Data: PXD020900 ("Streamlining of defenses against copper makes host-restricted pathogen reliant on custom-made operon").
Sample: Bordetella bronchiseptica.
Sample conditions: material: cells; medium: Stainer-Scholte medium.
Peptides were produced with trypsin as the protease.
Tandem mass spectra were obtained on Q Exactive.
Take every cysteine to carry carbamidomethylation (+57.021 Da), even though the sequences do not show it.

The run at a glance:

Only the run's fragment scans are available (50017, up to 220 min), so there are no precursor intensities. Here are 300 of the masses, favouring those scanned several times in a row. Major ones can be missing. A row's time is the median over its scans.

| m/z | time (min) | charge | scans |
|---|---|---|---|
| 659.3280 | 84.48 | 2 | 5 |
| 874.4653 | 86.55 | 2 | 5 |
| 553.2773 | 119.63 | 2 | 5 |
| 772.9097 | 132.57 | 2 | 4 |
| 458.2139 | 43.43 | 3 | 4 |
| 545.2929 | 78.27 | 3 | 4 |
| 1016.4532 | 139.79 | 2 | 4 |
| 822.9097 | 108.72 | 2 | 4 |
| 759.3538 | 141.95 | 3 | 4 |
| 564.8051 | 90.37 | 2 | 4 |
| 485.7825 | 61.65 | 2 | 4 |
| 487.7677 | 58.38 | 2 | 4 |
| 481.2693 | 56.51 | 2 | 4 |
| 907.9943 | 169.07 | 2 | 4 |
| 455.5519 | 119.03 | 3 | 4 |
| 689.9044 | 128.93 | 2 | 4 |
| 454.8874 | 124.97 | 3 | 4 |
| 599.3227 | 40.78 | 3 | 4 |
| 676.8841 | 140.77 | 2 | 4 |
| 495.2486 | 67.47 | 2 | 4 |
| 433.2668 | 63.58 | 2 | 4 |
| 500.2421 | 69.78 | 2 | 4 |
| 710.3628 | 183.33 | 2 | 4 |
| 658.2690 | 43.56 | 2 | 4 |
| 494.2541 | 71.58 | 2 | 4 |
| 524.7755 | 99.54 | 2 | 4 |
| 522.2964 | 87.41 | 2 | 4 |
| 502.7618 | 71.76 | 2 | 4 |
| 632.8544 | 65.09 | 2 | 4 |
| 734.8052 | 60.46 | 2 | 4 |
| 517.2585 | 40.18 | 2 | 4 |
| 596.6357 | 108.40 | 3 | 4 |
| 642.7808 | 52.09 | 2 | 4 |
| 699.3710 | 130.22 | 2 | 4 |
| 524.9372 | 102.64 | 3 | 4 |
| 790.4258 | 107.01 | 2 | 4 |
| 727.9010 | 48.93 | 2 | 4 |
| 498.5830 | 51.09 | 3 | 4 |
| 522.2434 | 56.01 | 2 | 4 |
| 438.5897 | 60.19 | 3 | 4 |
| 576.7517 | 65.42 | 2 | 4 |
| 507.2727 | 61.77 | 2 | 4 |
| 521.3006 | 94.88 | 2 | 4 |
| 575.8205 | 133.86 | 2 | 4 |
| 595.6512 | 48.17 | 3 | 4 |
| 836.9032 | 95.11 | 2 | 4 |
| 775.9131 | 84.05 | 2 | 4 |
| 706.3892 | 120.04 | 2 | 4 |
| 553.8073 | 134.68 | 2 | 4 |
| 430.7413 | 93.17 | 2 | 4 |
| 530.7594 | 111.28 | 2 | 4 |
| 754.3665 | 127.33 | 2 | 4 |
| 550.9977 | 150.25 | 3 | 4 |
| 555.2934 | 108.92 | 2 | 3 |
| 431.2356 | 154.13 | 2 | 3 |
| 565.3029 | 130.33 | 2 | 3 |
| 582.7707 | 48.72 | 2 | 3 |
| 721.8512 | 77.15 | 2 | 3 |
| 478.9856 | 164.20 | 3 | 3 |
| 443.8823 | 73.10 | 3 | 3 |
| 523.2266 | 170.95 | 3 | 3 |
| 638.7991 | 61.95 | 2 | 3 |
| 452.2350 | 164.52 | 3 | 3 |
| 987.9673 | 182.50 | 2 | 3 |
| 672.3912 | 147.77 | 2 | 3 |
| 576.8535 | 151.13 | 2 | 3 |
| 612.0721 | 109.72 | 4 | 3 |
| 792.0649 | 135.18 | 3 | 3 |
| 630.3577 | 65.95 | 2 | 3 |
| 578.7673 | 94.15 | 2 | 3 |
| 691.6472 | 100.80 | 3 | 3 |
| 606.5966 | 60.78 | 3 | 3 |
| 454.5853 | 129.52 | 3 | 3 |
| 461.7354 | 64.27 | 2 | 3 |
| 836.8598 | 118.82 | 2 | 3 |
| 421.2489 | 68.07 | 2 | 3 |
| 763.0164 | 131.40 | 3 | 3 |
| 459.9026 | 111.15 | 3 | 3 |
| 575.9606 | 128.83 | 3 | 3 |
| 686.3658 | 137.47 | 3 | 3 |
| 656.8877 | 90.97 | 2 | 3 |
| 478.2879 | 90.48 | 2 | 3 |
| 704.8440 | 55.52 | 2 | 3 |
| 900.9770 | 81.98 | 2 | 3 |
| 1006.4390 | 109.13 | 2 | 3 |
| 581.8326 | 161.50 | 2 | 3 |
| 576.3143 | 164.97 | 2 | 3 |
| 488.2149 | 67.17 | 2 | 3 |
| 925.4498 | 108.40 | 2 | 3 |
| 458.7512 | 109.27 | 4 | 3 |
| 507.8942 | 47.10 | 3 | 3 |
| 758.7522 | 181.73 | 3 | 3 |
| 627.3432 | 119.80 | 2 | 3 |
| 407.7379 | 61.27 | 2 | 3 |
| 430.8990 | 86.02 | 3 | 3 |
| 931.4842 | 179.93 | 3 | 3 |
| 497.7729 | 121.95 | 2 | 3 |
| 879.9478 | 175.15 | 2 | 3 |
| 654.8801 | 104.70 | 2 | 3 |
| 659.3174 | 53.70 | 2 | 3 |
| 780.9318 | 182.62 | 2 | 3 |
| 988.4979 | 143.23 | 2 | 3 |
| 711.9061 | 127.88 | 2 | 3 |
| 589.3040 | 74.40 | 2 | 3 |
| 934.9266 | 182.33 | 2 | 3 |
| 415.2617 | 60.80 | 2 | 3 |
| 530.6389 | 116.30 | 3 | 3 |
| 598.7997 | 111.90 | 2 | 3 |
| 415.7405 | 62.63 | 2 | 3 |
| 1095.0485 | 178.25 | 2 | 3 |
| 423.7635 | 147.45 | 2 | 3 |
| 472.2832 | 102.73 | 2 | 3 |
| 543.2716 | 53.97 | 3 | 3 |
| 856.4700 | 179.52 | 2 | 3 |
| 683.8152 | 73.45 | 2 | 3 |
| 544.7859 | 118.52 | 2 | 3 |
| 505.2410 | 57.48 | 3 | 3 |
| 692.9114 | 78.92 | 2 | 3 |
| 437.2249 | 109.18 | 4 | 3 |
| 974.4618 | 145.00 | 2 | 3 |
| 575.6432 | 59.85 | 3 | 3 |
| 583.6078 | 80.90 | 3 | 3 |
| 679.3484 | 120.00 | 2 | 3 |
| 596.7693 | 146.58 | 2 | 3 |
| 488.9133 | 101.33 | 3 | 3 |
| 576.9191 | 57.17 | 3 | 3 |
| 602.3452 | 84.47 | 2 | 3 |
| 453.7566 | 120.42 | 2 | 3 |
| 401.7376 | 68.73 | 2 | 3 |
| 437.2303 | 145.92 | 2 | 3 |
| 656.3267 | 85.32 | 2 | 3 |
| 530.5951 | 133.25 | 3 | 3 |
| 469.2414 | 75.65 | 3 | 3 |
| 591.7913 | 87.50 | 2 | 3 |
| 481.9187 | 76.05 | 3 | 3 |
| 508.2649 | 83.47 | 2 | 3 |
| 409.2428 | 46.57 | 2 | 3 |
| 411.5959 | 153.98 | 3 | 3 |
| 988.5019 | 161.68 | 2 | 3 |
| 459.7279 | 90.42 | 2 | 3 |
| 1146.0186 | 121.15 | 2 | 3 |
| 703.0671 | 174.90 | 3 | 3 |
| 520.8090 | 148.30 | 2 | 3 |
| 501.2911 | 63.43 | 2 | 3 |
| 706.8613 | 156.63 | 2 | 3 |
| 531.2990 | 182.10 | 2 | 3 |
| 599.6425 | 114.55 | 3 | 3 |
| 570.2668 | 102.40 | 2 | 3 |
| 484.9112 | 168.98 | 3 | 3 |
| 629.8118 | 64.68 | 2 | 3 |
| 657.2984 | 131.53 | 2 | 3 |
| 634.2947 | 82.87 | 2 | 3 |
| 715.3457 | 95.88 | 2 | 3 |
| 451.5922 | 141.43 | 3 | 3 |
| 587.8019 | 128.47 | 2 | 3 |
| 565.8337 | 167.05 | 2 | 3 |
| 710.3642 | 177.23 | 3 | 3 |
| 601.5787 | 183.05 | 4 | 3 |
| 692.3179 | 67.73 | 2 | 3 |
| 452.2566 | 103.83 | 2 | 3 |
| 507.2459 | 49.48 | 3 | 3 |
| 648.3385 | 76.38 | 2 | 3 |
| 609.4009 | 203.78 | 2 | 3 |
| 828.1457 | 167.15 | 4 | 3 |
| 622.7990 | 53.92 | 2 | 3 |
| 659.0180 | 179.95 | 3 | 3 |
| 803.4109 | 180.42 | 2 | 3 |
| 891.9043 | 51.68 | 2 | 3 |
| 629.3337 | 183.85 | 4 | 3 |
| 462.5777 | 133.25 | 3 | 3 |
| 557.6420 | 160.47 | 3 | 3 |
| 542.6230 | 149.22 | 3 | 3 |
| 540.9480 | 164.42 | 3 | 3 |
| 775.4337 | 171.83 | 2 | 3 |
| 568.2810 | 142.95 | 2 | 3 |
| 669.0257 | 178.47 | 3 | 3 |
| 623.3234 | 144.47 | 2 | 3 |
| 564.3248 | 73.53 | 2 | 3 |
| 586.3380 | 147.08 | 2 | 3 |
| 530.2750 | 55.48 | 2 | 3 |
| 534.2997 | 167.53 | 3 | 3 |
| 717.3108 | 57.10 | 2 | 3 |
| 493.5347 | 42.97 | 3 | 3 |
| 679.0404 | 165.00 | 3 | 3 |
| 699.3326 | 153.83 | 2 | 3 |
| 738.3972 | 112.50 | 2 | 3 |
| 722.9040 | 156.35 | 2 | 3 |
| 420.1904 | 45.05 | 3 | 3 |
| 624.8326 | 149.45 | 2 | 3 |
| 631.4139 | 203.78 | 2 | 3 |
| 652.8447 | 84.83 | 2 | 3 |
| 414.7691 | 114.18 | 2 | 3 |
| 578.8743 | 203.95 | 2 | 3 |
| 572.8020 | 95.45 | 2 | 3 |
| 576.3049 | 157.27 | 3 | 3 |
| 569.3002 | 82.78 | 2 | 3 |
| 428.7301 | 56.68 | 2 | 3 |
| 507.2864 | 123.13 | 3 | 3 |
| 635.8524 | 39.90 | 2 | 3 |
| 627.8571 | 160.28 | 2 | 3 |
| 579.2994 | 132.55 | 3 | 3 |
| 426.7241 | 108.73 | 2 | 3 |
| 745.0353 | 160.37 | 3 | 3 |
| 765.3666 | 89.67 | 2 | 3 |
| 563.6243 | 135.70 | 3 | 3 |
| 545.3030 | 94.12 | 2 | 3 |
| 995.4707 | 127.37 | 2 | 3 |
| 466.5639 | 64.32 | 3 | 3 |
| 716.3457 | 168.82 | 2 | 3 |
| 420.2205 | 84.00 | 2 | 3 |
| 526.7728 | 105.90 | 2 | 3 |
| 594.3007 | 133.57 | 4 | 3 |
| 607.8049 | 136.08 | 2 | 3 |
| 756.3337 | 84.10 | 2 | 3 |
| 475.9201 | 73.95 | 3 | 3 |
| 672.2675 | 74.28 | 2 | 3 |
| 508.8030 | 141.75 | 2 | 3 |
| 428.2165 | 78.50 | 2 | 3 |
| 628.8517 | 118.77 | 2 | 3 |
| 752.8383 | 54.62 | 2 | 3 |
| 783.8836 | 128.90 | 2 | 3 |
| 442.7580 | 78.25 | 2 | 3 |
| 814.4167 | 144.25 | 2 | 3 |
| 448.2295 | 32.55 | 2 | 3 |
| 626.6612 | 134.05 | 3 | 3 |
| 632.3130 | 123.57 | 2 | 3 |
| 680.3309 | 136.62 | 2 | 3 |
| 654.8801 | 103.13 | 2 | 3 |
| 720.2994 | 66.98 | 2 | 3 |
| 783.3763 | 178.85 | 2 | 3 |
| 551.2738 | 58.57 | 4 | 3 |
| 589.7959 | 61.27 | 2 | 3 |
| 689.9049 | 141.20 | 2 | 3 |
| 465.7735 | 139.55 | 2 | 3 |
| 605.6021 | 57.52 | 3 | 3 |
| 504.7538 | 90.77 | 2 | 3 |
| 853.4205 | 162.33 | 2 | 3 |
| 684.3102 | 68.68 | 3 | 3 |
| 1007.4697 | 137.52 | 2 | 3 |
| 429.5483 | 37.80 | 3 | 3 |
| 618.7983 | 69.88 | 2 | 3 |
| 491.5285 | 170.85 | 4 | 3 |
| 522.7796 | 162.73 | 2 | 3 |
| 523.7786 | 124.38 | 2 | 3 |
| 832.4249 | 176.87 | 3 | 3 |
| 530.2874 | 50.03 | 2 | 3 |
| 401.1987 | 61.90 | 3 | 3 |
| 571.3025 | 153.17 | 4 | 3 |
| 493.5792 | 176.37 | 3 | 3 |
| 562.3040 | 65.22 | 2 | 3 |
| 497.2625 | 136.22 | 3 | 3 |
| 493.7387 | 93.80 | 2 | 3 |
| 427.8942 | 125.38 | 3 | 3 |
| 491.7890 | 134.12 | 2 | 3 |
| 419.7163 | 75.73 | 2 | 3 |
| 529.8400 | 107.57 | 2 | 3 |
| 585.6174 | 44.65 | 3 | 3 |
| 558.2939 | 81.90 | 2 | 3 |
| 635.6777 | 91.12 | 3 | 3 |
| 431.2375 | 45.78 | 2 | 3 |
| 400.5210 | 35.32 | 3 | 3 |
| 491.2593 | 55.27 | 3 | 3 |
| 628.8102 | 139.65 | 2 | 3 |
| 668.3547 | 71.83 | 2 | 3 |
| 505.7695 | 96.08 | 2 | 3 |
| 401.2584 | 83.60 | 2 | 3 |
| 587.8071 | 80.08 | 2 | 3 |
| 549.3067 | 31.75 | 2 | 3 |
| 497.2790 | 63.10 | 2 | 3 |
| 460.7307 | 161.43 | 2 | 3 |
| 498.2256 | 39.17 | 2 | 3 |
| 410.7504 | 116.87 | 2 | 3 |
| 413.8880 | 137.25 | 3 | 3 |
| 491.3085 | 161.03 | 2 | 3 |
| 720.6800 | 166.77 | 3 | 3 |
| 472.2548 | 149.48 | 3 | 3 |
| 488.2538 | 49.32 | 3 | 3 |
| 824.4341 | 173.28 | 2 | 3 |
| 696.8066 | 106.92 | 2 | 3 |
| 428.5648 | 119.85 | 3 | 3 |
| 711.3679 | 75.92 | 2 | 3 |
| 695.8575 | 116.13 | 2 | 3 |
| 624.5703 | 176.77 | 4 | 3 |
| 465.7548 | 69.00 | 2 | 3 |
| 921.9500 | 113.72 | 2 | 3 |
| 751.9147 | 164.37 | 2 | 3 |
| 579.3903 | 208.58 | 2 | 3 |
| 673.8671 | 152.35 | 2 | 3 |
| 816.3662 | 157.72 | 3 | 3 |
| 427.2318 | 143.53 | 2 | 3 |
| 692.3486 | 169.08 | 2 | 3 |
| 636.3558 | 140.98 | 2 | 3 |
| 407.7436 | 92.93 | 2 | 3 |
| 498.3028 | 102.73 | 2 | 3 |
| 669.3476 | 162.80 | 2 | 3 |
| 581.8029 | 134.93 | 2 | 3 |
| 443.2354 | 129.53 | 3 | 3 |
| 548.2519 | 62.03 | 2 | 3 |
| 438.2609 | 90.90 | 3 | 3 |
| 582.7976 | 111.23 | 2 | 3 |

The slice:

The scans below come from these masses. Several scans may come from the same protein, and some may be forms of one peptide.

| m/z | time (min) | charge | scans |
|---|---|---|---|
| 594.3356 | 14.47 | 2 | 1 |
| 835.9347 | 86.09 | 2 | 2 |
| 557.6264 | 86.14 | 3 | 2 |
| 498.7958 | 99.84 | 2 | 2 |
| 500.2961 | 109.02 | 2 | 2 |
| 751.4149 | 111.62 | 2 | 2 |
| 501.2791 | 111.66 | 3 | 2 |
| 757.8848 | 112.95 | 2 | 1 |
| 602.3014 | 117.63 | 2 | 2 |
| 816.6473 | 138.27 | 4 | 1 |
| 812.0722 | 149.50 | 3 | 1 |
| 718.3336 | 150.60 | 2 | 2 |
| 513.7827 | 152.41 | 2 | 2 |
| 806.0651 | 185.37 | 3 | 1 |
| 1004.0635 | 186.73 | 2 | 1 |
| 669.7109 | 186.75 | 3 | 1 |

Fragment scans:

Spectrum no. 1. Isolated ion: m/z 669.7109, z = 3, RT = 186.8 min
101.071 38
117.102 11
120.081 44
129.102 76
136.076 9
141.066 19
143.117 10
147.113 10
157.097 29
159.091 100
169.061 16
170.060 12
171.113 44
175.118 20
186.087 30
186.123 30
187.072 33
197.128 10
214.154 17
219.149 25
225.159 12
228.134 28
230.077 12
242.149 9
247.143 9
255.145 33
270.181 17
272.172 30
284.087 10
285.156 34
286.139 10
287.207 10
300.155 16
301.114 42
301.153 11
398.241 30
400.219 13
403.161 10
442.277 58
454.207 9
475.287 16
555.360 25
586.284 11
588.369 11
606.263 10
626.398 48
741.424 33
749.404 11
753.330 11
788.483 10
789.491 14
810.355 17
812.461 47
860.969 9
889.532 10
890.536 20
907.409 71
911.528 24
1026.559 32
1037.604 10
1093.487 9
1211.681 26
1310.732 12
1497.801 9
Peaks accounted for: 175.118 -> y1+ +R | 272.172 -> y2+ +P | 442.277 -> y4+ +GL | 555.360 -> y5+ +I | 626.398 -> y6+ +A | 741.424 -> y7+ +D | 812.461 -> y8+ +A | 911.528 -> y9+ +V | 1026.559 -> y10+ +D | 1211.681 -> y12+ +GK | 1310.732 -> y13+ +V | 171.113 -> b2+ +IG | 270.181 -> b3+ +V | 398.241 -> b4+ +Q | 255.145 -> y2-NH3+ | 860.969 -> y17-NH3++ | 143.117 -> a2+ | 242.149 -> int. AIG | 285.156 -> int. GVQ | 286.139 -> int. GEV | 300.155 -> int. IGE | 301.153 -> int. GKD | 400.219 -> int. VGKD | 101.071 -> Imm-Q
Assignment: IGVQIGEVGKDVADAIGLPR
How sure: secure
Probable second peptide in the scan: ANDFTSILTNIK, charge 2, m/z 668.86; its peaks: 147.113 -> y1+ | 186.087 -> b2+ | 301.114 -> b3+ | 475.287 -> y4+ | 588.369 -> y5+ | 788.483 -> y7+ | 889.532 -> y8+

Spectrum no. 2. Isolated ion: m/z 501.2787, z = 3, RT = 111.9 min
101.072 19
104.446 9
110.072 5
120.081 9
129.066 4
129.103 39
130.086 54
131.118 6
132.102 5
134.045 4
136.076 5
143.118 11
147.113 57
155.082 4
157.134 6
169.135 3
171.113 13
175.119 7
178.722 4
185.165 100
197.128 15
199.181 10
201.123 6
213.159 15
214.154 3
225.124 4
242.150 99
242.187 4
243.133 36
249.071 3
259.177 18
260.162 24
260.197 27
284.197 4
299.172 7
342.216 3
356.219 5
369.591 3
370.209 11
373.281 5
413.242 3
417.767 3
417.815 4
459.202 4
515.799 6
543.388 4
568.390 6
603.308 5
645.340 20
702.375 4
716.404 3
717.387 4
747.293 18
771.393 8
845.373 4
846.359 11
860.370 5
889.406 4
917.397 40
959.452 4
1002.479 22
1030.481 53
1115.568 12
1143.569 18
Peaks accounted for: 147.113 -> y1+ +K | 260.197 -> y2+ +I | 373.281 -> y3+ +L | 543.388 -> y5+ +VA | 515.799 -> y9++ | 645.340 -> y12++ +GSD | 213.159 -> b2+ +VI | 959.452 -> b9+ | 129.103 -> y1-H2O+ | 130.086 -> y1-NH3+ | 185.165 -> a2+ | 242.187 -> a3+ | 284.197 -> int. VAL
Assignment: VIGSDDRTDVALIK
How sure: probable

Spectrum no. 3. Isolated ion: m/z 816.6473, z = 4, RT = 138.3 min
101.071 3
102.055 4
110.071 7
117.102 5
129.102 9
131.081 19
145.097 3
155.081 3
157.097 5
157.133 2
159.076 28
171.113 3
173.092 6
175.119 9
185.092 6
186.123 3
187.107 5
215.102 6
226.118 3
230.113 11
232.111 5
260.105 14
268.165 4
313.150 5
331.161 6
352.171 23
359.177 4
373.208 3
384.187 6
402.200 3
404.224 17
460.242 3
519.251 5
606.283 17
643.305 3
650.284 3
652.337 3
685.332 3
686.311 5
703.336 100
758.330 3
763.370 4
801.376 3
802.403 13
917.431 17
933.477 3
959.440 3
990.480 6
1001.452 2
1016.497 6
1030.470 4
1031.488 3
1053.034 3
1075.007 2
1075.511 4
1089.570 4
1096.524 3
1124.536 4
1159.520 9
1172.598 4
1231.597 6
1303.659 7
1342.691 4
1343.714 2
Peaks accounted for: 175.119 -> y1+ +R | 404.224 -> y3+ +TQ | 519.251 -> y4+ +D | 606.283 -> y5+ +S | 703.336 -> y6+ +P | 352.171 -> y6++ | 802.403 -> y7+ +V | 917.431 -> y8+ +D | 1016.497 -> y9+ +V | 1172.598 -> y11+ +GV | 1342.691 -> y13+ +GL | 1053.034 -> y20++ | 159.076 -> b2+ +SA | 230.113 -> b3+ +A | 331.161 -> b4+ +T | 402.200 -> b5+ +A | 959.440 -> b10+ | 1030.470 -> b11+ +A | 1159.520 -> b12+ +E | 1075.007 -> b22++ | 1124.536 -> b23++ +V | 1231.597 -> b25++ +VD | 686.311 -> y6-NH3+ | 313.150 -> b4-H2O+ | 384.187 -> b5-H2O+ | 131.081 -> a2+ | 129.102 -> int. GV-CO | 145.097 -> int. AT-CO | 155.081 -> int. AT-H2O | 157.097 -> int. GV | 171.113 -> int. LG | 173.092 -> int. AT | 185.092 -> int. PS | 186.123 -> int. GK | 187.107 -> int. VD-CO | 215.102 -> int. VD | 650.284 -> int. PTAENH | 101.071 -> Imm-Q | 102.055 -> Imm-E | 110.071 -> Imm-H | 1075.511 -> b22++ iso1
Assignment: SAATADEGKQAEPTAENHLGLGVVDVPSDTQR
How sure: secure

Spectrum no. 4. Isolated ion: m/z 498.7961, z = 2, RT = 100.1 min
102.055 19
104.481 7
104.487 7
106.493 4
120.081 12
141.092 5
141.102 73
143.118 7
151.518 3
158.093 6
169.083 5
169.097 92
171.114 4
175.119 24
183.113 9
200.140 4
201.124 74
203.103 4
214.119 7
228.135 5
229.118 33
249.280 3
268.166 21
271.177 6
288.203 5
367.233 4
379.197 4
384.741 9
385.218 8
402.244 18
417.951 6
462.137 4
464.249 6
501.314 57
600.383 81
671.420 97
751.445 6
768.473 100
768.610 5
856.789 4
Peaks accounted for: 175.119 -> y1+ +R | 288.203 -> y2+ +I | 402.244 -> y3+ +N | 501.314 -> y4+ +V | 600.383 -> y5+ +V | 671.420 -> y6+ +A | 768.473 -> y7+ +P | 384.741 -> y7++ | 229.118 -> b2+ +VE | 158.093 -> y1-NH3+ | 271.177 -> y2-NH3+ | 385.218 -> y3-NH3+ | 751.445 -> y7-NH3+ | 379.197 -> b4-H2O+ | 201.124 -> a2+ | 141.102 -> int. PA-CO | 143.118 -> int. AV-CO | 169.097 -> int. PA | 171.114 -> int. AV | 200.140 -> int. NI-CO | 214.119 -> int. VN | 228.135 -> int. NI | 268.166 -> int. PAV | 367.233 -> int. PAVV | 102.055 -> Imm-E
Assignment: VEPAVVNIR
How sure: secure

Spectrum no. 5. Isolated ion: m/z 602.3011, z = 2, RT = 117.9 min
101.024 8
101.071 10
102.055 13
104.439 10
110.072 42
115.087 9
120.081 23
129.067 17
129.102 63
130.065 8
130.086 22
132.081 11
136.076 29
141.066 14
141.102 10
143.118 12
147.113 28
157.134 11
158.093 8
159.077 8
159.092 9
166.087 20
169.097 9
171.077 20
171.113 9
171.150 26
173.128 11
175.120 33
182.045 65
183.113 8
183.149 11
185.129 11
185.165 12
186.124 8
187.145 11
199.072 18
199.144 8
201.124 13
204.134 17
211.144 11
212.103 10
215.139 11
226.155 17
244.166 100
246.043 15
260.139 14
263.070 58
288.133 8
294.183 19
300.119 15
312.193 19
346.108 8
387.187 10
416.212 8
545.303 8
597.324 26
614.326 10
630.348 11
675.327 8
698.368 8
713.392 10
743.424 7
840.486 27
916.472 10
Peaks accounted for: 147.113 -> y1+ +K | 244.166 -> y2+ +P | 416.212 -> y4+ +GD | 630.348 -> y6+ +TI | 743.424 -> y7+ +L | 840.486 -> y8+ +P | 263.070 -> b2+ +DM(ox) | 129.102 -> y1-H2O+ | 130.086 -> y1-NH3+ | 226.155 -> y2-H2O+ | 199.072 -> b2-CH4SO+ | 300.119 -> b3-CH4SO+ | 346.108 -> b3-H2O+ | 294.183 -> int. TPL-H2O | 312.193 -> int. TPL | 387.187 -> int. TIGD | 597.324 -> int. PLTIGD
Assignment: DM(ox)TPLTIGDPK
How sure: secure

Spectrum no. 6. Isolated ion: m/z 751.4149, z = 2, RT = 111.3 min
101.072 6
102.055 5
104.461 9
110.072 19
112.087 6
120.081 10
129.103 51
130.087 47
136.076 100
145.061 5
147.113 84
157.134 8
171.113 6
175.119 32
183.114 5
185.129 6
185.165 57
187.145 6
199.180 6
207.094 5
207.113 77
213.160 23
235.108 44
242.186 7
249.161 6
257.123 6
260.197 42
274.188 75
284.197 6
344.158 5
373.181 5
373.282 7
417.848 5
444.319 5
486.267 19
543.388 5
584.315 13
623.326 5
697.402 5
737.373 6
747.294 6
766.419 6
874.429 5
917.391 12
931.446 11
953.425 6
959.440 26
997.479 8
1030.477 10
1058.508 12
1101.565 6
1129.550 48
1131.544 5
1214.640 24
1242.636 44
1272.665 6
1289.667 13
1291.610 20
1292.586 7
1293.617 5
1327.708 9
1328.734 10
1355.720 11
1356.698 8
Same neutral mass as scan 2, in a different charge state. Shared peaks include that scan's b2+, b9+, y1+, y2+, y3+ and y5+.
Peaks accounted for: 147.113 -> y1+ +K | 260.197 -> y2+ +I | 373.282 -> y3+ +L | 444.319 -> y4+ +A | 543.388 -> y5+ +V | 1289.667 -> y12+ | 213.160 -> b2+ +VI | 959.440 -> b9+ | 1058.508 -> b10+ +V | 1129.550 -> b11+ +A | 1242.636 -> b12+ +L | 1355.720 -> b13+ +I | 129.103 -> y1-H2O+ | 130.087 -> y1-NH3+ | 1214.640 -> y11-H2O+ | 185.165 -> a2+ | 242.186 -> a3+ | 931.446 -> a9+ | 284.197 -> int. VAL | 373.181 -> int. DRT | 112.087 -> Imm-R-NH3
Assignment: VIGSDDRTDVALIK
How sure: probable

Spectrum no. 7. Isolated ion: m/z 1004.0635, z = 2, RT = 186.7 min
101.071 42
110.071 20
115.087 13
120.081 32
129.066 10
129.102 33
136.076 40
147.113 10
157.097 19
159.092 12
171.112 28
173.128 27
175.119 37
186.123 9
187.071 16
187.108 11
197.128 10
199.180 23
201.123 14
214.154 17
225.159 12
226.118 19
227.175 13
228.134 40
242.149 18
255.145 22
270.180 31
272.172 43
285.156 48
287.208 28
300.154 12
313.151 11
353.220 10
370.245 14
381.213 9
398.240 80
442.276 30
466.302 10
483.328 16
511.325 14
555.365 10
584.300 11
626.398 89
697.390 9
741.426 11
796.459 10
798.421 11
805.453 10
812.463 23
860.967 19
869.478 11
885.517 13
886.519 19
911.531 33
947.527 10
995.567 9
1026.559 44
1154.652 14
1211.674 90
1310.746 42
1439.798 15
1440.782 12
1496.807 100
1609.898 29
Same neutral mass as scan 1, in a different charge state and at about the same time. The peaks in common include that scan's y5+, y6+, y7+, y8+, y9+, y10+, y12+ and y13+.
Peaks accounted for: 175.119 -> y1+ +R | 272.172 -> y2+ +P | 442.276 -> y4+ +GL | 555.365 -> y5+ +I | 626.398 -> y6+ +A | 741.426 -> y7+ +D | 812.463 -> y8+ +A | 911.531 -> y9+ +V | 1026.559 -> y10+ +D | 1154.652 -> y11+ +K | 1211.674 -> y12+ +G | 1310.746 -> y13+ +V | 1439.798 -> y14+ +E | 1496.807 -> y15+ +G | 1609.898 -> y16+ +I | 805.453 -> y16++ | 869.478 -> y17++ +Q | 947.527 -> y19++ +GV | 171.112 -> b2+ +IG | 270.180 -> b3+ +V | 398.240 -> b4+ +Q | 511.325 -> b5+ +I | 697.390 -> b7+ +GE | 796.459 -> b8+ +V | 255.145 -> y2-NH3+ | 860.967 -> y17-NH3++ | 381.213 -> b4-NH3+ | 370.245 -> a4+ | 483.328 -> a5+ | 129.102 -> int. GV-CO | 157.097 -> int. GV | 186.123 -> int. GK | 187.071 -> int. GE | 214.154 -> int. QI-CO | 228.134 -> int. VQ | 242.149 -> int. QI | 285.156 -> int. GVQ | 300.154 -> int. IGE | 101.071 -> Imm-Q
Assignment: IGVQIGEVGKDVADAIGLPR
How sure: secure

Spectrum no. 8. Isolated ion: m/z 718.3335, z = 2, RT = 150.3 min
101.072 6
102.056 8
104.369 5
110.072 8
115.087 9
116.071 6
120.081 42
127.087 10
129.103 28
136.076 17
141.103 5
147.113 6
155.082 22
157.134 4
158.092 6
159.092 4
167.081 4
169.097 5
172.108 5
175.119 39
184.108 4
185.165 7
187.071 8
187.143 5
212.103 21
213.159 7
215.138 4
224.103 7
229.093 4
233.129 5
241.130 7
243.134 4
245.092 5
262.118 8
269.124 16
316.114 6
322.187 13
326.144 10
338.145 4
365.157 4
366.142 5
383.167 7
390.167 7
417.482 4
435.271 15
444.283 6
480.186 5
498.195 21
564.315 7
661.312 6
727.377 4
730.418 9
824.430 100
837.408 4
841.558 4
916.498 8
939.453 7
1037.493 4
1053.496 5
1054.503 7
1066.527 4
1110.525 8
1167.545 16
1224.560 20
Peaks accounted for: 175.119 -> y1+ +R | 322.187 -> y2+ +F | 435.271 -> y3+ +L | 564.315 -> y4+ +E | 727.377 -> y5+ +Y | 824.430 -> y6+ +P | 939.453 -> y7+ +D | 1053.496 -> y8+ +N | 1110.525 -> y9+ +G | 1167.545 -> y10+ +G | 1224.560 -> y11+ +G | 661.312 -> y12++ +P | 212.103 -> b3+ +GGP | 269.124 -> b4+ +G | 326.144 -> b5+ +G | 383.167 -> b6+ +G | 158.092 -> y1-NH3+ | 365.157 -> b6-H2O+ | 480.186 -> b7-NH3+ | 184.108 -> a3+ | 241.130 -> a4+ | 127.087 -> int. GP-CO | 155.082 -> int. GP | 215.138 -> int. EL-CO | 229.093 -> int. GGN | 243.134 -> int. EL | 390.167 -> int. PYE | 498.195 -> int. PGGGND | 102.056 -> Imm-E | 120.081 -> Imm-F | 136.076 -> Imm-Y
Assignment: GGPGGGNDPYELFR
How sure: secure

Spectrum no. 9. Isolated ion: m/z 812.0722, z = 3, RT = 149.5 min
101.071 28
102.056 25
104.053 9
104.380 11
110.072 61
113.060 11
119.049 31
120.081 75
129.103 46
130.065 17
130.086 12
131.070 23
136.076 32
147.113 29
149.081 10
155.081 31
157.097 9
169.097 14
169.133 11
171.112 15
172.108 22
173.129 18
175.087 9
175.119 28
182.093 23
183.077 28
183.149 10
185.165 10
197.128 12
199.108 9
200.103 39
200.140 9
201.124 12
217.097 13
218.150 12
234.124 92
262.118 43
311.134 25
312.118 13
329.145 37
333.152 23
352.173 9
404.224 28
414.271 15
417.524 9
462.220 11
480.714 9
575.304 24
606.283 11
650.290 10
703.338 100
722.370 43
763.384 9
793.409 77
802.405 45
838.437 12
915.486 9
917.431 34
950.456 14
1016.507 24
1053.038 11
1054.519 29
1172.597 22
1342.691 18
Peaks accounted for: 175.119 -> y1+ +R | 404.224 -> y3+ +TQ | 606.283 -> y5+ +SD | 703.338 -> y6+ +P | 352.173 -> y6++ | 802.405 -> y7+ +V | 917.431 -> y8+ +D | 1016.507 -> y9+ +V | 1172.597 -> y11+ +GV | 1342.691 -> y13+ +GL | 1053.038 -> y20++ | 200.103 -> b2+ +QA | 329.145 -> b3+ +E | 182.093 -> b2-H2O+ | 183.077 -> b2-NH3+ | 311.134 -> b3-H2O+ | 312.118 -> b3-NH3+ | 480.714 -> b9-H2O++ | 101.071 -> a1+ | 172.108 -> a2+ | 650.290 -> int. PTAENH | 102.056 -> Imm-E | 110.072 -> Imm-H
Assignment: QAEPTAENHLGLGVVDVPSDTQR picked at isotope +1
How sure: secure

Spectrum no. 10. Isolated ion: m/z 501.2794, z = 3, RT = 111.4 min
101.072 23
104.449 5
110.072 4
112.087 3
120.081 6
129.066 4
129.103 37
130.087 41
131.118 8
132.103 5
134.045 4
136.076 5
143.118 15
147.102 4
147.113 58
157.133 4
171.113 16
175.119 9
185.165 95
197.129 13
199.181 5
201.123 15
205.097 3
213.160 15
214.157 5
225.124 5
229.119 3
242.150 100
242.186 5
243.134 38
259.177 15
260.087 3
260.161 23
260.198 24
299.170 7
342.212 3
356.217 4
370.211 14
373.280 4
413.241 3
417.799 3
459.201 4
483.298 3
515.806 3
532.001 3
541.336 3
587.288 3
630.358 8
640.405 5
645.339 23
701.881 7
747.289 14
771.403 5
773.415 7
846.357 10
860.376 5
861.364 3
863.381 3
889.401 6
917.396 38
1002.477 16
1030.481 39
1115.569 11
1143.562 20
Same neutral mass as scan 6, at another charge and at about the same time. The peaks in common include scan 6's b2+, y1+, y2+ and y3+.
Peaks accounted for: 147.113 -> y1+ +K | 260.198 -> y2+ +I | 373.280 -> y3+ +L | 645.339 -> y12++ | 701.881 -> y13++ +I | 213.160 -> b2+ +VI | 129.103 -> y1-H2O+ | 130.087 -> y1-NH3+ | 640.405 -> y6-H2O+ | 185.165 -> a2+ | 242.186 -> a3+ | 260.087 -> int. GSD | 112.087 -> Imm-R-NH3
Assignment: VIGSDDRTDVALIK
How sure: probable

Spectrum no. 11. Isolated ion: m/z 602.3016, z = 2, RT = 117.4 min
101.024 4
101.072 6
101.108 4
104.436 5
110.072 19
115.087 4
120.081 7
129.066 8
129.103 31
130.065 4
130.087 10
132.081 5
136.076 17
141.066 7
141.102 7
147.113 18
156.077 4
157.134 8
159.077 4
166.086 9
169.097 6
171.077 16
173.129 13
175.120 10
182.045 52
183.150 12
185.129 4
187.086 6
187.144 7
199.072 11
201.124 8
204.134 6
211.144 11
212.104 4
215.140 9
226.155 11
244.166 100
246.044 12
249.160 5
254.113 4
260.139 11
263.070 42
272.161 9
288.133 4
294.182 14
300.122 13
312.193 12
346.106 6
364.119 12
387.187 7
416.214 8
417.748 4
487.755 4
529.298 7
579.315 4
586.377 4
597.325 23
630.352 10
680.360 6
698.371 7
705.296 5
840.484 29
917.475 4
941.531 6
The same precursor as scan 5. The peaks in common include scan 5's b2+, y1+, y2+, y4+, y6+ and y8+.
Peaks accounted for: 147.113 -> y1+ +K | 244.166 -> y2+ +P | 416.214 -> y4+ +GD | 529.298 -> y5+ +I | 630.352 -> y6+ +T | 840.484 -> y8+ +PL | 941.531 -> y9+ +T | 263.070 -> b2+ +DM(ox) | 364.119 -> b3+ +T | 129.103 -> y1-H2O+ | 130.087 -> y1-NH3+ | 226.155 -> y2-H2O+ | 199.072 -> b2-CH4SO+ | 300.122 -> b3-CH4SO+ | 346.106 -> b3-H2O+ | 272.161 -> int. TIG | 294.182 -> int. TPL-H2O | 312.193 -> int. TPL | 387.187 -> int. TIGD | 597.325 -> int. PLTIGD | 101.108 -> Imm-K
Assignment: DM(ox)TPLTIGDPK
How sure: secure

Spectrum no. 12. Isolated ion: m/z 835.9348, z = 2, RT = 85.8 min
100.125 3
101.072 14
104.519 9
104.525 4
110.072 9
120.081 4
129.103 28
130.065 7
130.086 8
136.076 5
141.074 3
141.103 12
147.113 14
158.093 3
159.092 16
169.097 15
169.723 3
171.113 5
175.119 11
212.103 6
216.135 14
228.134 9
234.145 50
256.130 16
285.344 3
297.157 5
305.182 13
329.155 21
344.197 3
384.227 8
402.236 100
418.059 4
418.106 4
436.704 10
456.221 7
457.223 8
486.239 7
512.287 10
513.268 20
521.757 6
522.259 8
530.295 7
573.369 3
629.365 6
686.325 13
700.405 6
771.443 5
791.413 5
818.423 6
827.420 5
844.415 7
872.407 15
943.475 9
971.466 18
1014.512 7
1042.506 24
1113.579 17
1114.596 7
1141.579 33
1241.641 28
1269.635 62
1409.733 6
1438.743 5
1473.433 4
Peaks accounted for: 147.113 -> y1+ +K | 234.145 -> y2+ +S | 305.182 -> y3+ +A | 402.236 -> y4+ +P | 530.295 -> y5+ +Q | 629.365 -> y6+ +V | 700.405 -> y7+ +A | 329.155 -> b3+ +RGD | 457.223 -> b4+ +Q | 686.325 -> b6+ +TQ | 872.407 -> b7+ +W | 436.704 -> b7++ | 971.466 -> b8+ +V | 486.239 -> b8++ | 1042.506 -> b9+ +A | 521.757 -> b9++ | 1141.579 -> b10+ +V | 1269.635 -> b11+ +Q | 129.103 -> y1-H2O+ | 130.086 -> y1-NH3+ | 216.135 -> y2-H2O+ | 384.227 -> y4-H2O+ | 512.287 -> y5-H2O+ | 513.268 -> y5-NH3+ | 943.475 -> a8+ | 1014.512 -> a9+ | 1113.579 -> a10+ | 1241.641 -> a11+ | 827.420 -> parent-NH3++ | 141.103 -> int. PA-CO | 169.097 -> int. PA | 171.113 -> int. VA | 228.134 -> int. VQ | 256.130 -> int. PAS | 297.157 -> int. QPA | 101.072 -> Imm-Q | 159.092 -> Imm-W | 522.259 -> b9++ iso1
Assignment: RGDQTQWVAVQPASK
How sure: secure

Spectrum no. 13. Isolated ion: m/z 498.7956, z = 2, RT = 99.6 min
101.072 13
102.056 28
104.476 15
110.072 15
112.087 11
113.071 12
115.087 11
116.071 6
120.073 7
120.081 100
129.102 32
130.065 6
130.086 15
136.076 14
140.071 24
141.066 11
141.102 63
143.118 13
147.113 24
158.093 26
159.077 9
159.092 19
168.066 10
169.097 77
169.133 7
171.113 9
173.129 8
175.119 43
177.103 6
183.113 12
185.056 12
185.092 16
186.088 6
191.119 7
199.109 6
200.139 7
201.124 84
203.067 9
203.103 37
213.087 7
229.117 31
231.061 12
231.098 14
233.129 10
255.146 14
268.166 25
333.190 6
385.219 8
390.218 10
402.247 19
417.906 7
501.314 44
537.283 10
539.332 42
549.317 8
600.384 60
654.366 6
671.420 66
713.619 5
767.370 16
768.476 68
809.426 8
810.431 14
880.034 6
Same precursor as scan 4. Recurring here: scan 4's b2+, y1+, y3+, y4+, y5+, y6+ and y7+.
Peaks accounted for: 175.119 -> y1+ +R | 402.247 -> y3+ +NI | 501.314 -> y4+ +V | 600.384 -> y5+ +V | 671.420 -> y6+ +A | 768.476 -> y7+ +P | 229.117 -> b2+ +VE | 158.093 -> y1-NH3+ | 385.219 -> y3-NH3+ | 201.124 -> a2+ | 268.166 -> int. PAV | 102.056 -> Imm-E | 112.087 -> Imm-R-NH3
Assignment: VEPAVVNIR
How sure: secure

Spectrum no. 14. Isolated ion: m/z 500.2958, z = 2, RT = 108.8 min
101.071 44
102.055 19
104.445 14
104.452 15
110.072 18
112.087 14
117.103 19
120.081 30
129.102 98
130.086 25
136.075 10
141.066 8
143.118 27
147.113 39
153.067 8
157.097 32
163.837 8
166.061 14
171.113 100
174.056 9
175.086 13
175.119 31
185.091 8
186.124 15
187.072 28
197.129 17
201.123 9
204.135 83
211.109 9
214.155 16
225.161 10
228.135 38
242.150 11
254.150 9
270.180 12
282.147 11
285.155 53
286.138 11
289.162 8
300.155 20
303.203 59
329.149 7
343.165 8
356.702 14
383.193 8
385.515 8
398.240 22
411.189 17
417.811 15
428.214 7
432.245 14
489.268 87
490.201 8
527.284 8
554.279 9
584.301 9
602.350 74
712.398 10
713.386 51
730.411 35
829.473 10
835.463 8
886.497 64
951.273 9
Against scan 1, this peptide measures about 1007.53 Da lighter. Shared peaks include that scan's b2+, b3+ and b4+. Moved by the same mass: scan 1's y13+ to 303.203 (y3+ here).
Peaks accounted for: 147.113 -> y1+ +K | 204.135 -> y2+ +G | 303.203 -> y3+ +V | 432.245 -> y4+ +E | 489.268 -> y5+ +G | 602.350 -> y6+ +I | 730.411 -> y7+ +Q | 829.473 -> y8+ +V | 886.497 -> y9+ +G | 171.113 -> b2+ +IG | 270.180 -> b3+ +V | 398.240 -> b4+ +Q | 129.102 -> y1-H2O+ | 130.086 -> y1-NH3+ | 186.124 -> y2-H2O+ | 712.398 -> y7-H2O+ | 713.386 -> y7-NH3+ | 356.702 -> y7-H2O++ | 835.463 -> b9-H2O+ | 143.118 -> a2+ | 157.097 -> int. GV | 187.072 -> int. GE | 214.155 -> int. QI-CO | 228.135 -> int. VQ | 242.150 -> int. QI | 282.147 -> int. IGE-H2O | 285.155 -> int. GVQ | 286.138 -> int. GEV | 300.155 -> int. IGE | 428.214 -> int. QIGE | 101.071 -> Imm-Q | 102.055 -> Imm-E
Assignment: IGVQIGEVGK
How sure: secure

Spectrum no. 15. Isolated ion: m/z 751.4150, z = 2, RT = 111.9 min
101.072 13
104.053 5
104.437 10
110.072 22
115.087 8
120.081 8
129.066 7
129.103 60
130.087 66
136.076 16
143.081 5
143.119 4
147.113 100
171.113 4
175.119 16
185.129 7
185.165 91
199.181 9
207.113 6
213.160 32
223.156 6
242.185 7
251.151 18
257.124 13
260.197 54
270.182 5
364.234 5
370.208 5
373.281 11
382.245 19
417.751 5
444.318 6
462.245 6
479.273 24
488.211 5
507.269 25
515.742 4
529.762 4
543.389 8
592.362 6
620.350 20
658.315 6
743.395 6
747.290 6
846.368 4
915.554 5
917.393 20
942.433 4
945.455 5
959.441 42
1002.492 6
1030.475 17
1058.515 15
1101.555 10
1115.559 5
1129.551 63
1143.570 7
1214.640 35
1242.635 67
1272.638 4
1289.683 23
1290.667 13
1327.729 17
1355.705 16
Same precursor as scan 6. The peaks in common include that scan's b12+, b13+, y1+, y2+, y3+, y4+, y5+ and y12+.
Peaks accounted for: 147.113 -> y1+ +K | 260.197 -> y2+ +I | 373.281 -> y3+ +L | 444.318 -> y4+ +A | 543.389 -> y5+ +V | 915.554 -> y8+ +RTD | 1289.683 -> y12+ | 213.160 -> b2+ +VI | 270.182 -> b3+ +G | 959.441 -> b9+ | 1058.515 -> b10+ +V | 529.762 -> b10++ | 1129.551 -> b11+ +A | 1242.635 -> b12+ +L | 1355.705 -> b13+ +I | 129.103 -> y1-H2O+ | 130.087 -> y1-NH3+ | 1214.640 -> y11-H2O+ | 1272.638 -> y12-NH3+ | 185.165 -> a2+ | 242.185 -> a3+ | 1101.555 -> a11+ | 1327.729 -> a13+ | 143.119 -> int. IG-CO | 171.113 -> int. IG | 185.129 -> int. AL | 488.211 -> int. DDRT
Assignment: VIGSDDRTDVALIK
How sure: secure

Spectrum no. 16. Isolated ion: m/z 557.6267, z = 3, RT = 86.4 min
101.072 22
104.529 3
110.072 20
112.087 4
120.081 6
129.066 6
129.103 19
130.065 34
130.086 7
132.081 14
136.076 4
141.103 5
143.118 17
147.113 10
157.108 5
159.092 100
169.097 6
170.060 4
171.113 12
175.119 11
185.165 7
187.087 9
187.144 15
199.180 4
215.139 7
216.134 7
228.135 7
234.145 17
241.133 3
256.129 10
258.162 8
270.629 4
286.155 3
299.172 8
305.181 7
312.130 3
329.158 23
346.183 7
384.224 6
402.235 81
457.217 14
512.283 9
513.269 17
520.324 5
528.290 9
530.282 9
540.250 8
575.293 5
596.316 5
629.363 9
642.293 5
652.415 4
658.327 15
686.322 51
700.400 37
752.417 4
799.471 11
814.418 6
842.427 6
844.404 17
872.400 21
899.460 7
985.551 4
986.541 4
The same neutral mass as scan 12, at another charge. Shared peaks include scan 12's b6+, b7+, y1+, y2+, y3+, y4+, y6+ and y7+.
Peaks accounted for: 147.113 -> y1+ +K | 234.145 -> y2+ +S | 305.181 -> y3+ +A | 402.235 -> y4+ +P | 629.363 -> y6+ +VQ | 700.400 -> y7+ +A | 799.471 -> y8+ +V | 985.551 -> y9+ +W | 329.158 -> b3+ +RGD | 457.217 -> b4+ +Q | 686.322 -> b6+ +TQ | 872.400 -> b7+ +W | 129.103 -> y1-H2O+ | 130.086 -> y1-NH3+ | 216.134 -> y2-H2O+ | 384.224 -> y4-H2O+ | 512.283 -> y5-H2O+ | 513.269 -> y5-NH3+ | 312.130 -> b3-NH3+ | 540.250 -> b5-H2O+ | 270.629 -> b5-H2O++ | 658.327 -> a6+ | 844.404 -> a7+ | 141.103 -> int. PA-CO | 143.118 -> int. VA-CO | 169.097 -> int. PA | 171.113 -> int. VA | 228.135 -> int. VQ | 256.129 -> int. PAS | 258.162 -> int. WV-CO | 286.155 -> int. WV | 299.172 -> int. AVQ | 101.072 -> Imm-Q | 112.087 -> Imm-R-NH3 | 159.092 -> Imm-W
Assignment: RGDQTQWVAVQPASK
How sure: secure

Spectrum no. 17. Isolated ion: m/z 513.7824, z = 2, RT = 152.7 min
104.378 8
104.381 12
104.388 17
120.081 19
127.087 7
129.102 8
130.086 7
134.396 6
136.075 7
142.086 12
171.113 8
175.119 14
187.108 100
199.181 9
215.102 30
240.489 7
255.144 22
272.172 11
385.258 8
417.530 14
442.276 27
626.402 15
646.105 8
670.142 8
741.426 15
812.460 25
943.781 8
Compared with scan 1, this peptide measures about 980.56 Da lighter. Recurring here: that scan's y1+, y2+, y4+, y6+, y7+ and y8+.
Peaks accounted for: 175.119 -> y1+ +R | 272.172 -> y2+ +P | 385.258 -> y3+ +L | 442.276 -> y4+ +G | 626.402 -> y6+ +AI | 741.426 -> y7+ +D | 812.460 -> y8+ +A | 215.102 -> b2+ +DV | 255.144 -> y2-NH3+ | 187.108 -> a2+ | 171.113 -> int. VA
Assignment: DVADAIGLPR
How sure: secure

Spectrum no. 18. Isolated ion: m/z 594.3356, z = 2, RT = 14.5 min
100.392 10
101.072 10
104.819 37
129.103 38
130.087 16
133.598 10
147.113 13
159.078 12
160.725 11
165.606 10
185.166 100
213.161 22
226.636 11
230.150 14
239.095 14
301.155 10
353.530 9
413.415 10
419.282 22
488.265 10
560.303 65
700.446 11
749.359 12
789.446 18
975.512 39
Peaks accounted for: 147.113 -> y1+ +K | 560.303 -> y6+ | 789.446 -> y8+ +TK | 975.512 -> y10+ +GE | 488.265 -> y10++ | 213.161 -> b2+ +IV | 129.103 -> y1-H2O+ | 130.087 -> y1-NH3+ | 185.166 -> a2+ | 159.078 -> int. GT | 230.150 -> int. TK
Assignment: IVGETKPGTSAK
How sure: probable

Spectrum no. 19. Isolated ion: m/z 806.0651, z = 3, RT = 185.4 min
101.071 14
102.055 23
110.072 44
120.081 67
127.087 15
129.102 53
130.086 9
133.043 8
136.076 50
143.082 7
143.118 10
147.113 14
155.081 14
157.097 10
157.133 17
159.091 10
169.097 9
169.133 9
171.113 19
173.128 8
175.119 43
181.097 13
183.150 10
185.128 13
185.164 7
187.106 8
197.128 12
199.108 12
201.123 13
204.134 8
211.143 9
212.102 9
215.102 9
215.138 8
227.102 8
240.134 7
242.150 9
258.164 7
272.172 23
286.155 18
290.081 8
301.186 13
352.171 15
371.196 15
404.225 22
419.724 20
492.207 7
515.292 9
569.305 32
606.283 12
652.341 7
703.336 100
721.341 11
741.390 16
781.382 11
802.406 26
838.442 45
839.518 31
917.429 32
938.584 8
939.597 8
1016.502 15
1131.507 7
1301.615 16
Relative to scan 3, the neutral mass is about 847.39 Da lighter. The peaks in common include that scan's y1+, y3+, y5+, y6+, y6++, y7+, y8+ and y9+.
Peaks accounted for: 175.119 -> y1+ +R | 404.225 -> y3+ +TQ | 606.283 -> y5+ +SD | 703.336 -> y6+ +P | 352.171 -> y6++ | 802.406 -> y7+ +V | 917.429 -> y8+ +D | 1016.502 -> y9+ +V | 1131.507 -> b11+ | 1301.615 -> b13+ +LG | 492.207 -> b5-H2O+ | 155.081 -> a2+ | 101.071 -> Imm-Q | 102.055 -> Imm-E | 110.072 -> Imm-H
Assignment: (pyro)-QAEPTAENHLGLGVVDVPSDTQR
How sure: probable

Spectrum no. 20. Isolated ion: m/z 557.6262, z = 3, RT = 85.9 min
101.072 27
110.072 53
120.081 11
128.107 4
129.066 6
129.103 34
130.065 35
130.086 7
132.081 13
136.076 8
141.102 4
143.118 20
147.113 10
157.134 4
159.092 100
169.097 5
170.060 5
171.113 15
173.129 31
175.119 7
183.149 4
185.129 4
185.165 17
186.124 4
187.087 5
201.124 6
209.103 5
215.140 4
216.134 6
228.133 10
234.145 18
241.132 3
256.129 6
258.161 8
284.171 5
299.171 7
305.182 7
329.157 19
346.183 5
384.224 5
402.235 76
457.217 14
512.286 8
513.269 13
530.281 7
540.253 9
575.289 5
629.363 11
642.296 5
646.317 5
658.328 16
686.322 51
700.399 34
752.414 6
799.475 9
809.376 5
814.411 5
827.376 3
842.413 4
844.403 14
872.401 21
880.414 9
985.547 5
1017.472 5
Same precursor as scan 16. The peaks in common include scan 16's y1+, y2+, y3+, y4+, y6+, y7+, y8+ and y9+.
Peaks accounted for: 147.113 -> y1+ +K | 234.145 -> y2+ +S | 305.182 -> y3+ +A | 402.235 -> y4+ +P | 629.363 -> y6+ +VQ | 700.399 -> y7+ +A | 799.475 -> y8+ +V | 985.547 -> y9+ +W | 329.157 -> b3+ +RGD | 457.217 -> b4+ +Q | 686.322 -> b6+ +TQ | 872.401 -> b7+ +W | 129.103 -> y1-H2O+ | 130.086 -> y1-NH3+ | 216.134 -> y2-H2O+ | 384.224 -> y4-H2O+ | 512.286 -> y5-H2O+ | 513.269 -> y5-NH3+ | 540.253 -> b5-H2O+ | 658.328 -> a6+ | 844.403 -> a7+ | 141.102 -> int. PA-CO | 143.118 -> int. VA-CO | 169.097 -> int. PA | 171.113 -> int. VA | 228.133 -> int. VQ | 256.129 -> int. PAS | 299.171 -> int. AVQ | 101.072 -> Imm-Q | 159.092 -> Imm-W
Assignment: RGDQTQWVAVQPASK
How sure: secure

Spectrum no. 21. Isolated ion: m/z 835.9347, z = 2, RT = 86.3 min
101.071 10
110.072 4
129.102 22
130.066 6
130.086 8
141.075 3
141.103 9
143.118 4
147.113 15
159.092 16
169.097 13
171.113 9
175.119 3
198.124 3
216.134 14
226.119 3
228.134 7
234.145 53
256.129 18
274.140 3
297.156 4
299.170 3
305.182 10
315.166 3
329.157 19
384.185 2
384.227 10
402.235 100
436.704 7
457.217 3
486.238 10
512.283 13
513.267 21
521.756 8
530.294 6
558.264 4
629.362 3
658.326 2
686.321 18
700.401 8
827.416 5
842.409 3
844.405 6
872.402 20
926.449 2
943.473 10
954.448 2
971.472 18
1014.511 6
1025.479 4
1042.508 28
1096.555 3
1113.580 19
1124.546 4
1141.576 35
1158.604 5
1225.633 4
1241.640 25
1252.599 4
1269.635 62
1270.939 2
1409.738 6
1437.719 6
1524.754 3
The same precursor as scan 12. Recurring here: that scan's b11+, y1+, y2+, y3+, y4+, y5+, y6+ and y7+.
Peaks accounted for: 147.113 -> y1+ +K | 234.145 -> y2+ +S | 305.182 -> y3+ +A | 402.235 -> y4+ +P | 530.294 -> y5+ +Q | 629.362 -> y6+ +V | 700.401 -> y7+ +A | 329.157 -> b3+ +RGD | 457.217 -> b4+ +Q | 558.264 -> b5+ +T | 686.321 -> b6+ +Q | 872.402 -> b7+ +W | 436.704 -> b7++ | 971.472 -> b8+ +V | 486.238 -> b8++ | 1042.508 -> b9+ +A | 521.756 -> b9++ | 1141.576 -> b10+ +V | 1269.635 -> b11+ +Q | 1437.719 -> b13+ +PA | 1524.754 -> b14+ +S | 129.102 -> y1-H2O+ | 130.086 -> y1-NH3+ | 216.134 -> y2-H2O+ | 384.227 -> y4-H2O+ | 512.283 -> y5-H2O+ | 513.267 -> y5-NH3+ | 954.448 -> b8-NH3+ | 1025.479 -> b9-NH3+ | 1124.546 -> b10-NH3+ | 1252.599 -> b11-NH3+ | 658.326 -> a6+ | 844.405 -> a7+ | 943.473 -> a8+ | 1014.511 -> a9+ | 1113.580 -> a10+ | 1241.640 -> a11+ | 1409.738 -> a13+ | 827.416 -> parent-NH3++ | 141.103 -> int. PA-CO | 143.118 -> int. VA-CO | 169.097 -> int. PA | 171.113 -> int. VA | 198.124 -> int. QP-CO | 226.119 -> int. QP | 228.134 -> int. VQ | 256.129 -> int. PAS | 297.156 -> int. QPA | 299.170 -> int. AVQ | 384.185 -> int. QPAS | 101.071 -> Imm-Q | 159.092 -> Imm-W
Assignment: RGDQTQWVAVQPASK
How sure: secure

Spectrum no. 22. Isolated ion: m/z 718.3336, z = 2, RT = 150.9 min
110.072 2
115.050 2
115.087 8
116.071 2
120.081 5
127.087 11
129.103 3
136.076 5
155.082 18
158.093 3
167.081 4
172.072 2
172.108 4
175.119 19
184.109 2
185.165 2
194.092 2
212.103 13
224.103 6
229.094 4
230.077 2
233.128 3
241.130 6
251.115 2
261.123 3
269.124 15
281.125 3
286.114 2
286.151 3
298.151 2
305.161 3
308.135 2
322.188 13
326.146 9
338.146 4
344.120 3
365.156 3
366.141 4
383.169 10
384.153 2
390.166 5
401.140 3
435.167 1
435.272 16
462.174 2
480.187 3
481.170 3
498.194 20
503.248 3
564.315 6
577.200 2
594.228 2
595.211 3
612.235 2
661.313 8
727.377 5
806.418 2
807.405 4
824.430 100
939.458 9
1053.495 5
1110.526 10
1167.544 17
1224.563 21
Same precursor as scan 8. Recurring here: scan 8's y5+, y6+, y7+, y8+, y9+, y10+, y11+ and y12++.
Peaks accounted for: 175.119 -> y1+ +R | 322.188 -> y2+ +F | 435.272 -> y3+ +L | 564.315 -> y4+ +E | 727.377 -> y5+ +Y | 824.430 -> y6+ +P | 939.458 -> y7+ +D | 1053.495 -> y8+ +N | 1110.526 -> y9+ +G | 1167.544 -> y10+ +G | 1224.563 -> y11+ +G | 661.313 -> y12++ +P | 115.050 -> b2+ +GG | 212.103 -> b3+ +P | 269.124 -> b4+ +G | 326.146 -> b5+ +G | 383.169 -> b6+ +G | 612.235 -> b8+ +ND | 158.093 -> y1-NH3+ | 305.161 -> y2-NH3+ | 806.418 -> y6-H2O+ | 807.405 -> y6-NH3+ | 194.092 -> b3-H2O+ | 251.115 -> b4-H2O+ | 308.135 -> b5-H2O+ | 365.156 -> b6-H2O+ | 480.187 -> b7-NH3+ | 594.228 -> b8-H2O+ | 595.211 -> b8-NH3+ | 184.109 -> a3+ | 241.130 -> a4+ | 298.151 -> a5+ | 127.087 -> int. GP-CO | 155.082 -> int. GP | 172.072 -> int. GN | 229.094 -> int. GGN | 230.077 -> int. ND | 233.128 -> int. PY-CO | 261.123 -> int. PY | 286.114 -> int. GGGN | 344.120 -> int. GGND | 384.153 -> int. GNDP | 390.166 -> int. PYE | 498.194 -> int. PGGGND | 503.248 -> int. PYEL | 120.081 -> Imm-F | 136.076 -> Imm-Y
Assignment: GGPGGGNDPYELFR
How sure: secure

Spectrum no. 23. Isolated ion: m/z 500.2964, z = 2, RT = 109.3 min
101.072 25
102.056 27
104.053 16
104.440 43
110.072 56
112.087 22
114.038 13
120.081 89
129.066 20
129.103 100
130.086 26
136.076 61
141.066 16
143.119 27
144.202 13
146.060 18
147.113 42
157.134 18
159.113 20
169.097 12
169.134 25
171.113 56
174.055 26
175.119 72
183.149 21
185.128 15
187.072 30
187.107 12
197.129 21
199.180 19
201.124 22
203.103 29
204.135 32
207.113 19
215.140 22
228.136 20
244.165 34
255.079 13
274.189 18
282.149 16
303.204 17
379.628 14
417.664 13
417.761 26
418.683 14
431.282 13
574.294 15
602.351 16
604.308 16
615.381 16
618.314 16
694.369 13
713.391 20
Same precursor as scan 14. Shared peaks include that scan's b2+, y1+, y2+, y3+ and y6+.
Peaks accounted for: 147.113 -> y1+ +K | 204.135 -> y2+ +G | 303.204 -> y3+ +V | 602.351 -> y6+ +IGE | 171.113 -> b2+ +IG | 129.103 -> y1-H2O+ | 130.086 -> y1-NH3+ | 187.107 -> y2-NH3+ | 713.391 -> y7-NH3+ | 143.119 -> a2+ | 101.072 -> Imm-Q | 102.056 -> Imm-E
Assignment: IGVQIGEVGK
How sure: secure

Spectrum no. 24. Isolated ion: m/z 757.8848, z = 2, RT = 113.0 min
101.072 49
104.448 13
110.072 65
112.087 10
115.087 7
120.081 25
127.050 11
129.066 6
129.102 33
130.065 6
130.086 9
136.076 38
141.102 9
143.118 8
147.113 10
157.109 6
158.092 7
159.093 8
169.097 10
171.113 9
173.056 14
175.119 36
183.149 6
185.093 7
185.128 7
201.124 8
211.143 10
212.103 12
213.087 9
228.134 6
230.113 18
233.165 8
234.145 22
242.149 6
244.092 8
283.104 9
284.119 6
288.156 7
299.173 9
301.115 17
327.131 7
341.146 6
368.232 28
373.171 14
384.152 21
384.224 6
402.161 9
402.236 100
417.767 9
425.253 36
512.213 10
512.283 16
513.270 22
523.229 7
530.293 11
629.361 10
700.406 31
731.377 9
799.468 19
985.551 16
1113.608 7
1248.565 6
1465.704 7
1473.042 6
Relative to scan 21, the neutral mass is about 156.10 Da lighter. The peaks in common include that scan's y1+, y2+, y4+, y5+, y6+ and y7+. Moved by the same mass: scan 21's b3+ to 173.056 (b2+ here), b4+ to 301.115 (b3+ here), b5+ to 402.161 (b4+ here).
Peaks accounted for: 147.113 -> y1+ +K | 234.145 -> y2+ +S | 402.236 -> y4+ +PA | 530.293 -> y5+ +Q | 629.361 -> y6+ +V | 700.406 -> y7+ +A | 799.468 -> y8+ +V | 985.551 -> y9+ +W | 1113.608 -> y10+ +Q | 173.056 -> b2+ +GD | 301.115 -> b3+ +Q | 402.161 -> b4+ +T | 129.102 -> y1-H2O+ | 130.086 -> y1-NH3+ | 288.156 -> y3-NH3+ | 384.224 -> y4-H2O+ | 512.283 -> y5-H2O+ | 513.270 -> y5-NH3+ | 283.104 -> b3-H2O+ | 384.152 -> b4-H2O+ | 512.213 -> b5-H2O+ | 299.173 -> int. AVQ | 101.072 -> Imm-Q | 159.093 -> Imm-W
Assignment: GDQTQWVAVQPASK
How sure: secure

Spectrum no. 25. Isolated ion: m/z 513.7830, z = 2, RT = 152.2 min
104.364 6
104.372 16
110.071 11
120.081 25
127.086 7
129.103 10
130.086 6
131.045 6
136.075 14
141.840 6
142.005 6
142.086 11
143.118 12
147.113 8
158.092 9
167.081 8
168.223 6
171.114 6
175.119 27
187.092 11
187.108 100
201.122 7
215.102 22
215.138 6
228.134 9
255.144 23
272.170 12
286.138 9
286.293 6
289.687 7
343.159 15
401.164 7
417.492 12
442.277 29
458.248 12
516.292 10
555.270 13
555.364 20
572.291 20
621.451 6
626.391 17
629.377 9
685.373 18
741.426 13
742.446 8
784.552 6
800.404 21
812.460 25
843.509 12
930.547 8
Same precursor as scan 17. The peaks in common include scan 17's b2+, y1+, y2+, y4+, y6+, y7+ and y8+.
Peaks accounted for: 175.119 -> y1+ +R | 272.170 -> y2+ +P | 442.277 -> y4+ +GL | 555.364 -> y5+ +I | 626.391 -> y6+ +A | 741.426 -> y7+ +D | 812.460 -> y8+ +A | 215.102 -> b2+ +DV | 286.138 -> b3+ +A | 401.164 -> b4+ +D | 158.092 -> y1-NH3+ | 255.144 -> y2-NH3+ | 187.108 -> a2+ | 143.118 -> int. VA-CO | 171.114 -> int. VA
Assignment: DVADAIGLPR
How sure: secure

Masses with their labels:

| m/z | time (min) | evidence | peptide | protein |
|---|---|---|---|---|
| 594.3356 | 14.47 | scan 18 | IVGETKPGTSAK | mucD |
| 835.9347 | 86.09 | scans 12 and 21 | RGDQTQWVAVQPASK | mucD |
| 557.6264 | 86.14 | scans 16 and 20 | RGDQTQWVAVQPASK | mucD |
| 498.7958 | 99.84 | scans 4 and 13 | VEPAVVNIR | mucD |
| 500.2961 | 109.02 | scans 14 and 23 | IGVQIGEVGK | mucD |
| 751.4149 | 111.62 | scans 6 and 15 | VIGSDDRTDVALIK | mucD |
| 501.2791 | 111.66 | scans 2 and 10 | VIGSDDRTDVALIK | mucD |
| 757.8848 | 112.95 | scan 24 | GDQTQWVAVQPASK | mucD |
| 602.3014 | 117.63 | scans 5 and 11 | DM(ox)TPLTIGDPK | mucD |
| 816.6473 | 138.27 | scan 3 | SAATADEGKQAEPTAENHLGLGVVDVPSDTQR | mucD |
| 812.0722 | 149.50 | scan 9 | QAEPTAENHLGLGVVDVPSDTQR picked at isotope +1 | mucD |
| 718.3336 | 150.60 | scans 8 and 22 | GGPGGGNDPYELFR | mucD |
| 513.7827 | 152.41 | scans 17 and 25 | DVADAIGLPR | mucD |
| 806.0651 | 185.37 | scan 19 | (pyro)-QAEPTAENHLGLGVVDVPSDTQR | mucD |
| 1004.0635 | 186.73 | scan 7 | IGVQIGEVGKDVADAIGLPR | mucD |
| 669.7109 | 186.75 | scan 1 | IGVQIGEVGKDVADAIGLPR | mucD |

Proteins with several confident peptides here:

- Scans 1, 2, 3, 4, 5, 6, 7, 8, 9, 10, 11, 12, 13, 14, 15, 16, 17, 18, 19, 20, 21, 22, 23, 24 and 25: 12 peptides of Probable periplasmic serine endoprotease DegP-like (mucD, A0A0H3M188). These scans cover residues 55-63, 72-85, 158-171, 176-186, 292-311, 354-365, 389-420 and 481-495 of its 495 residues.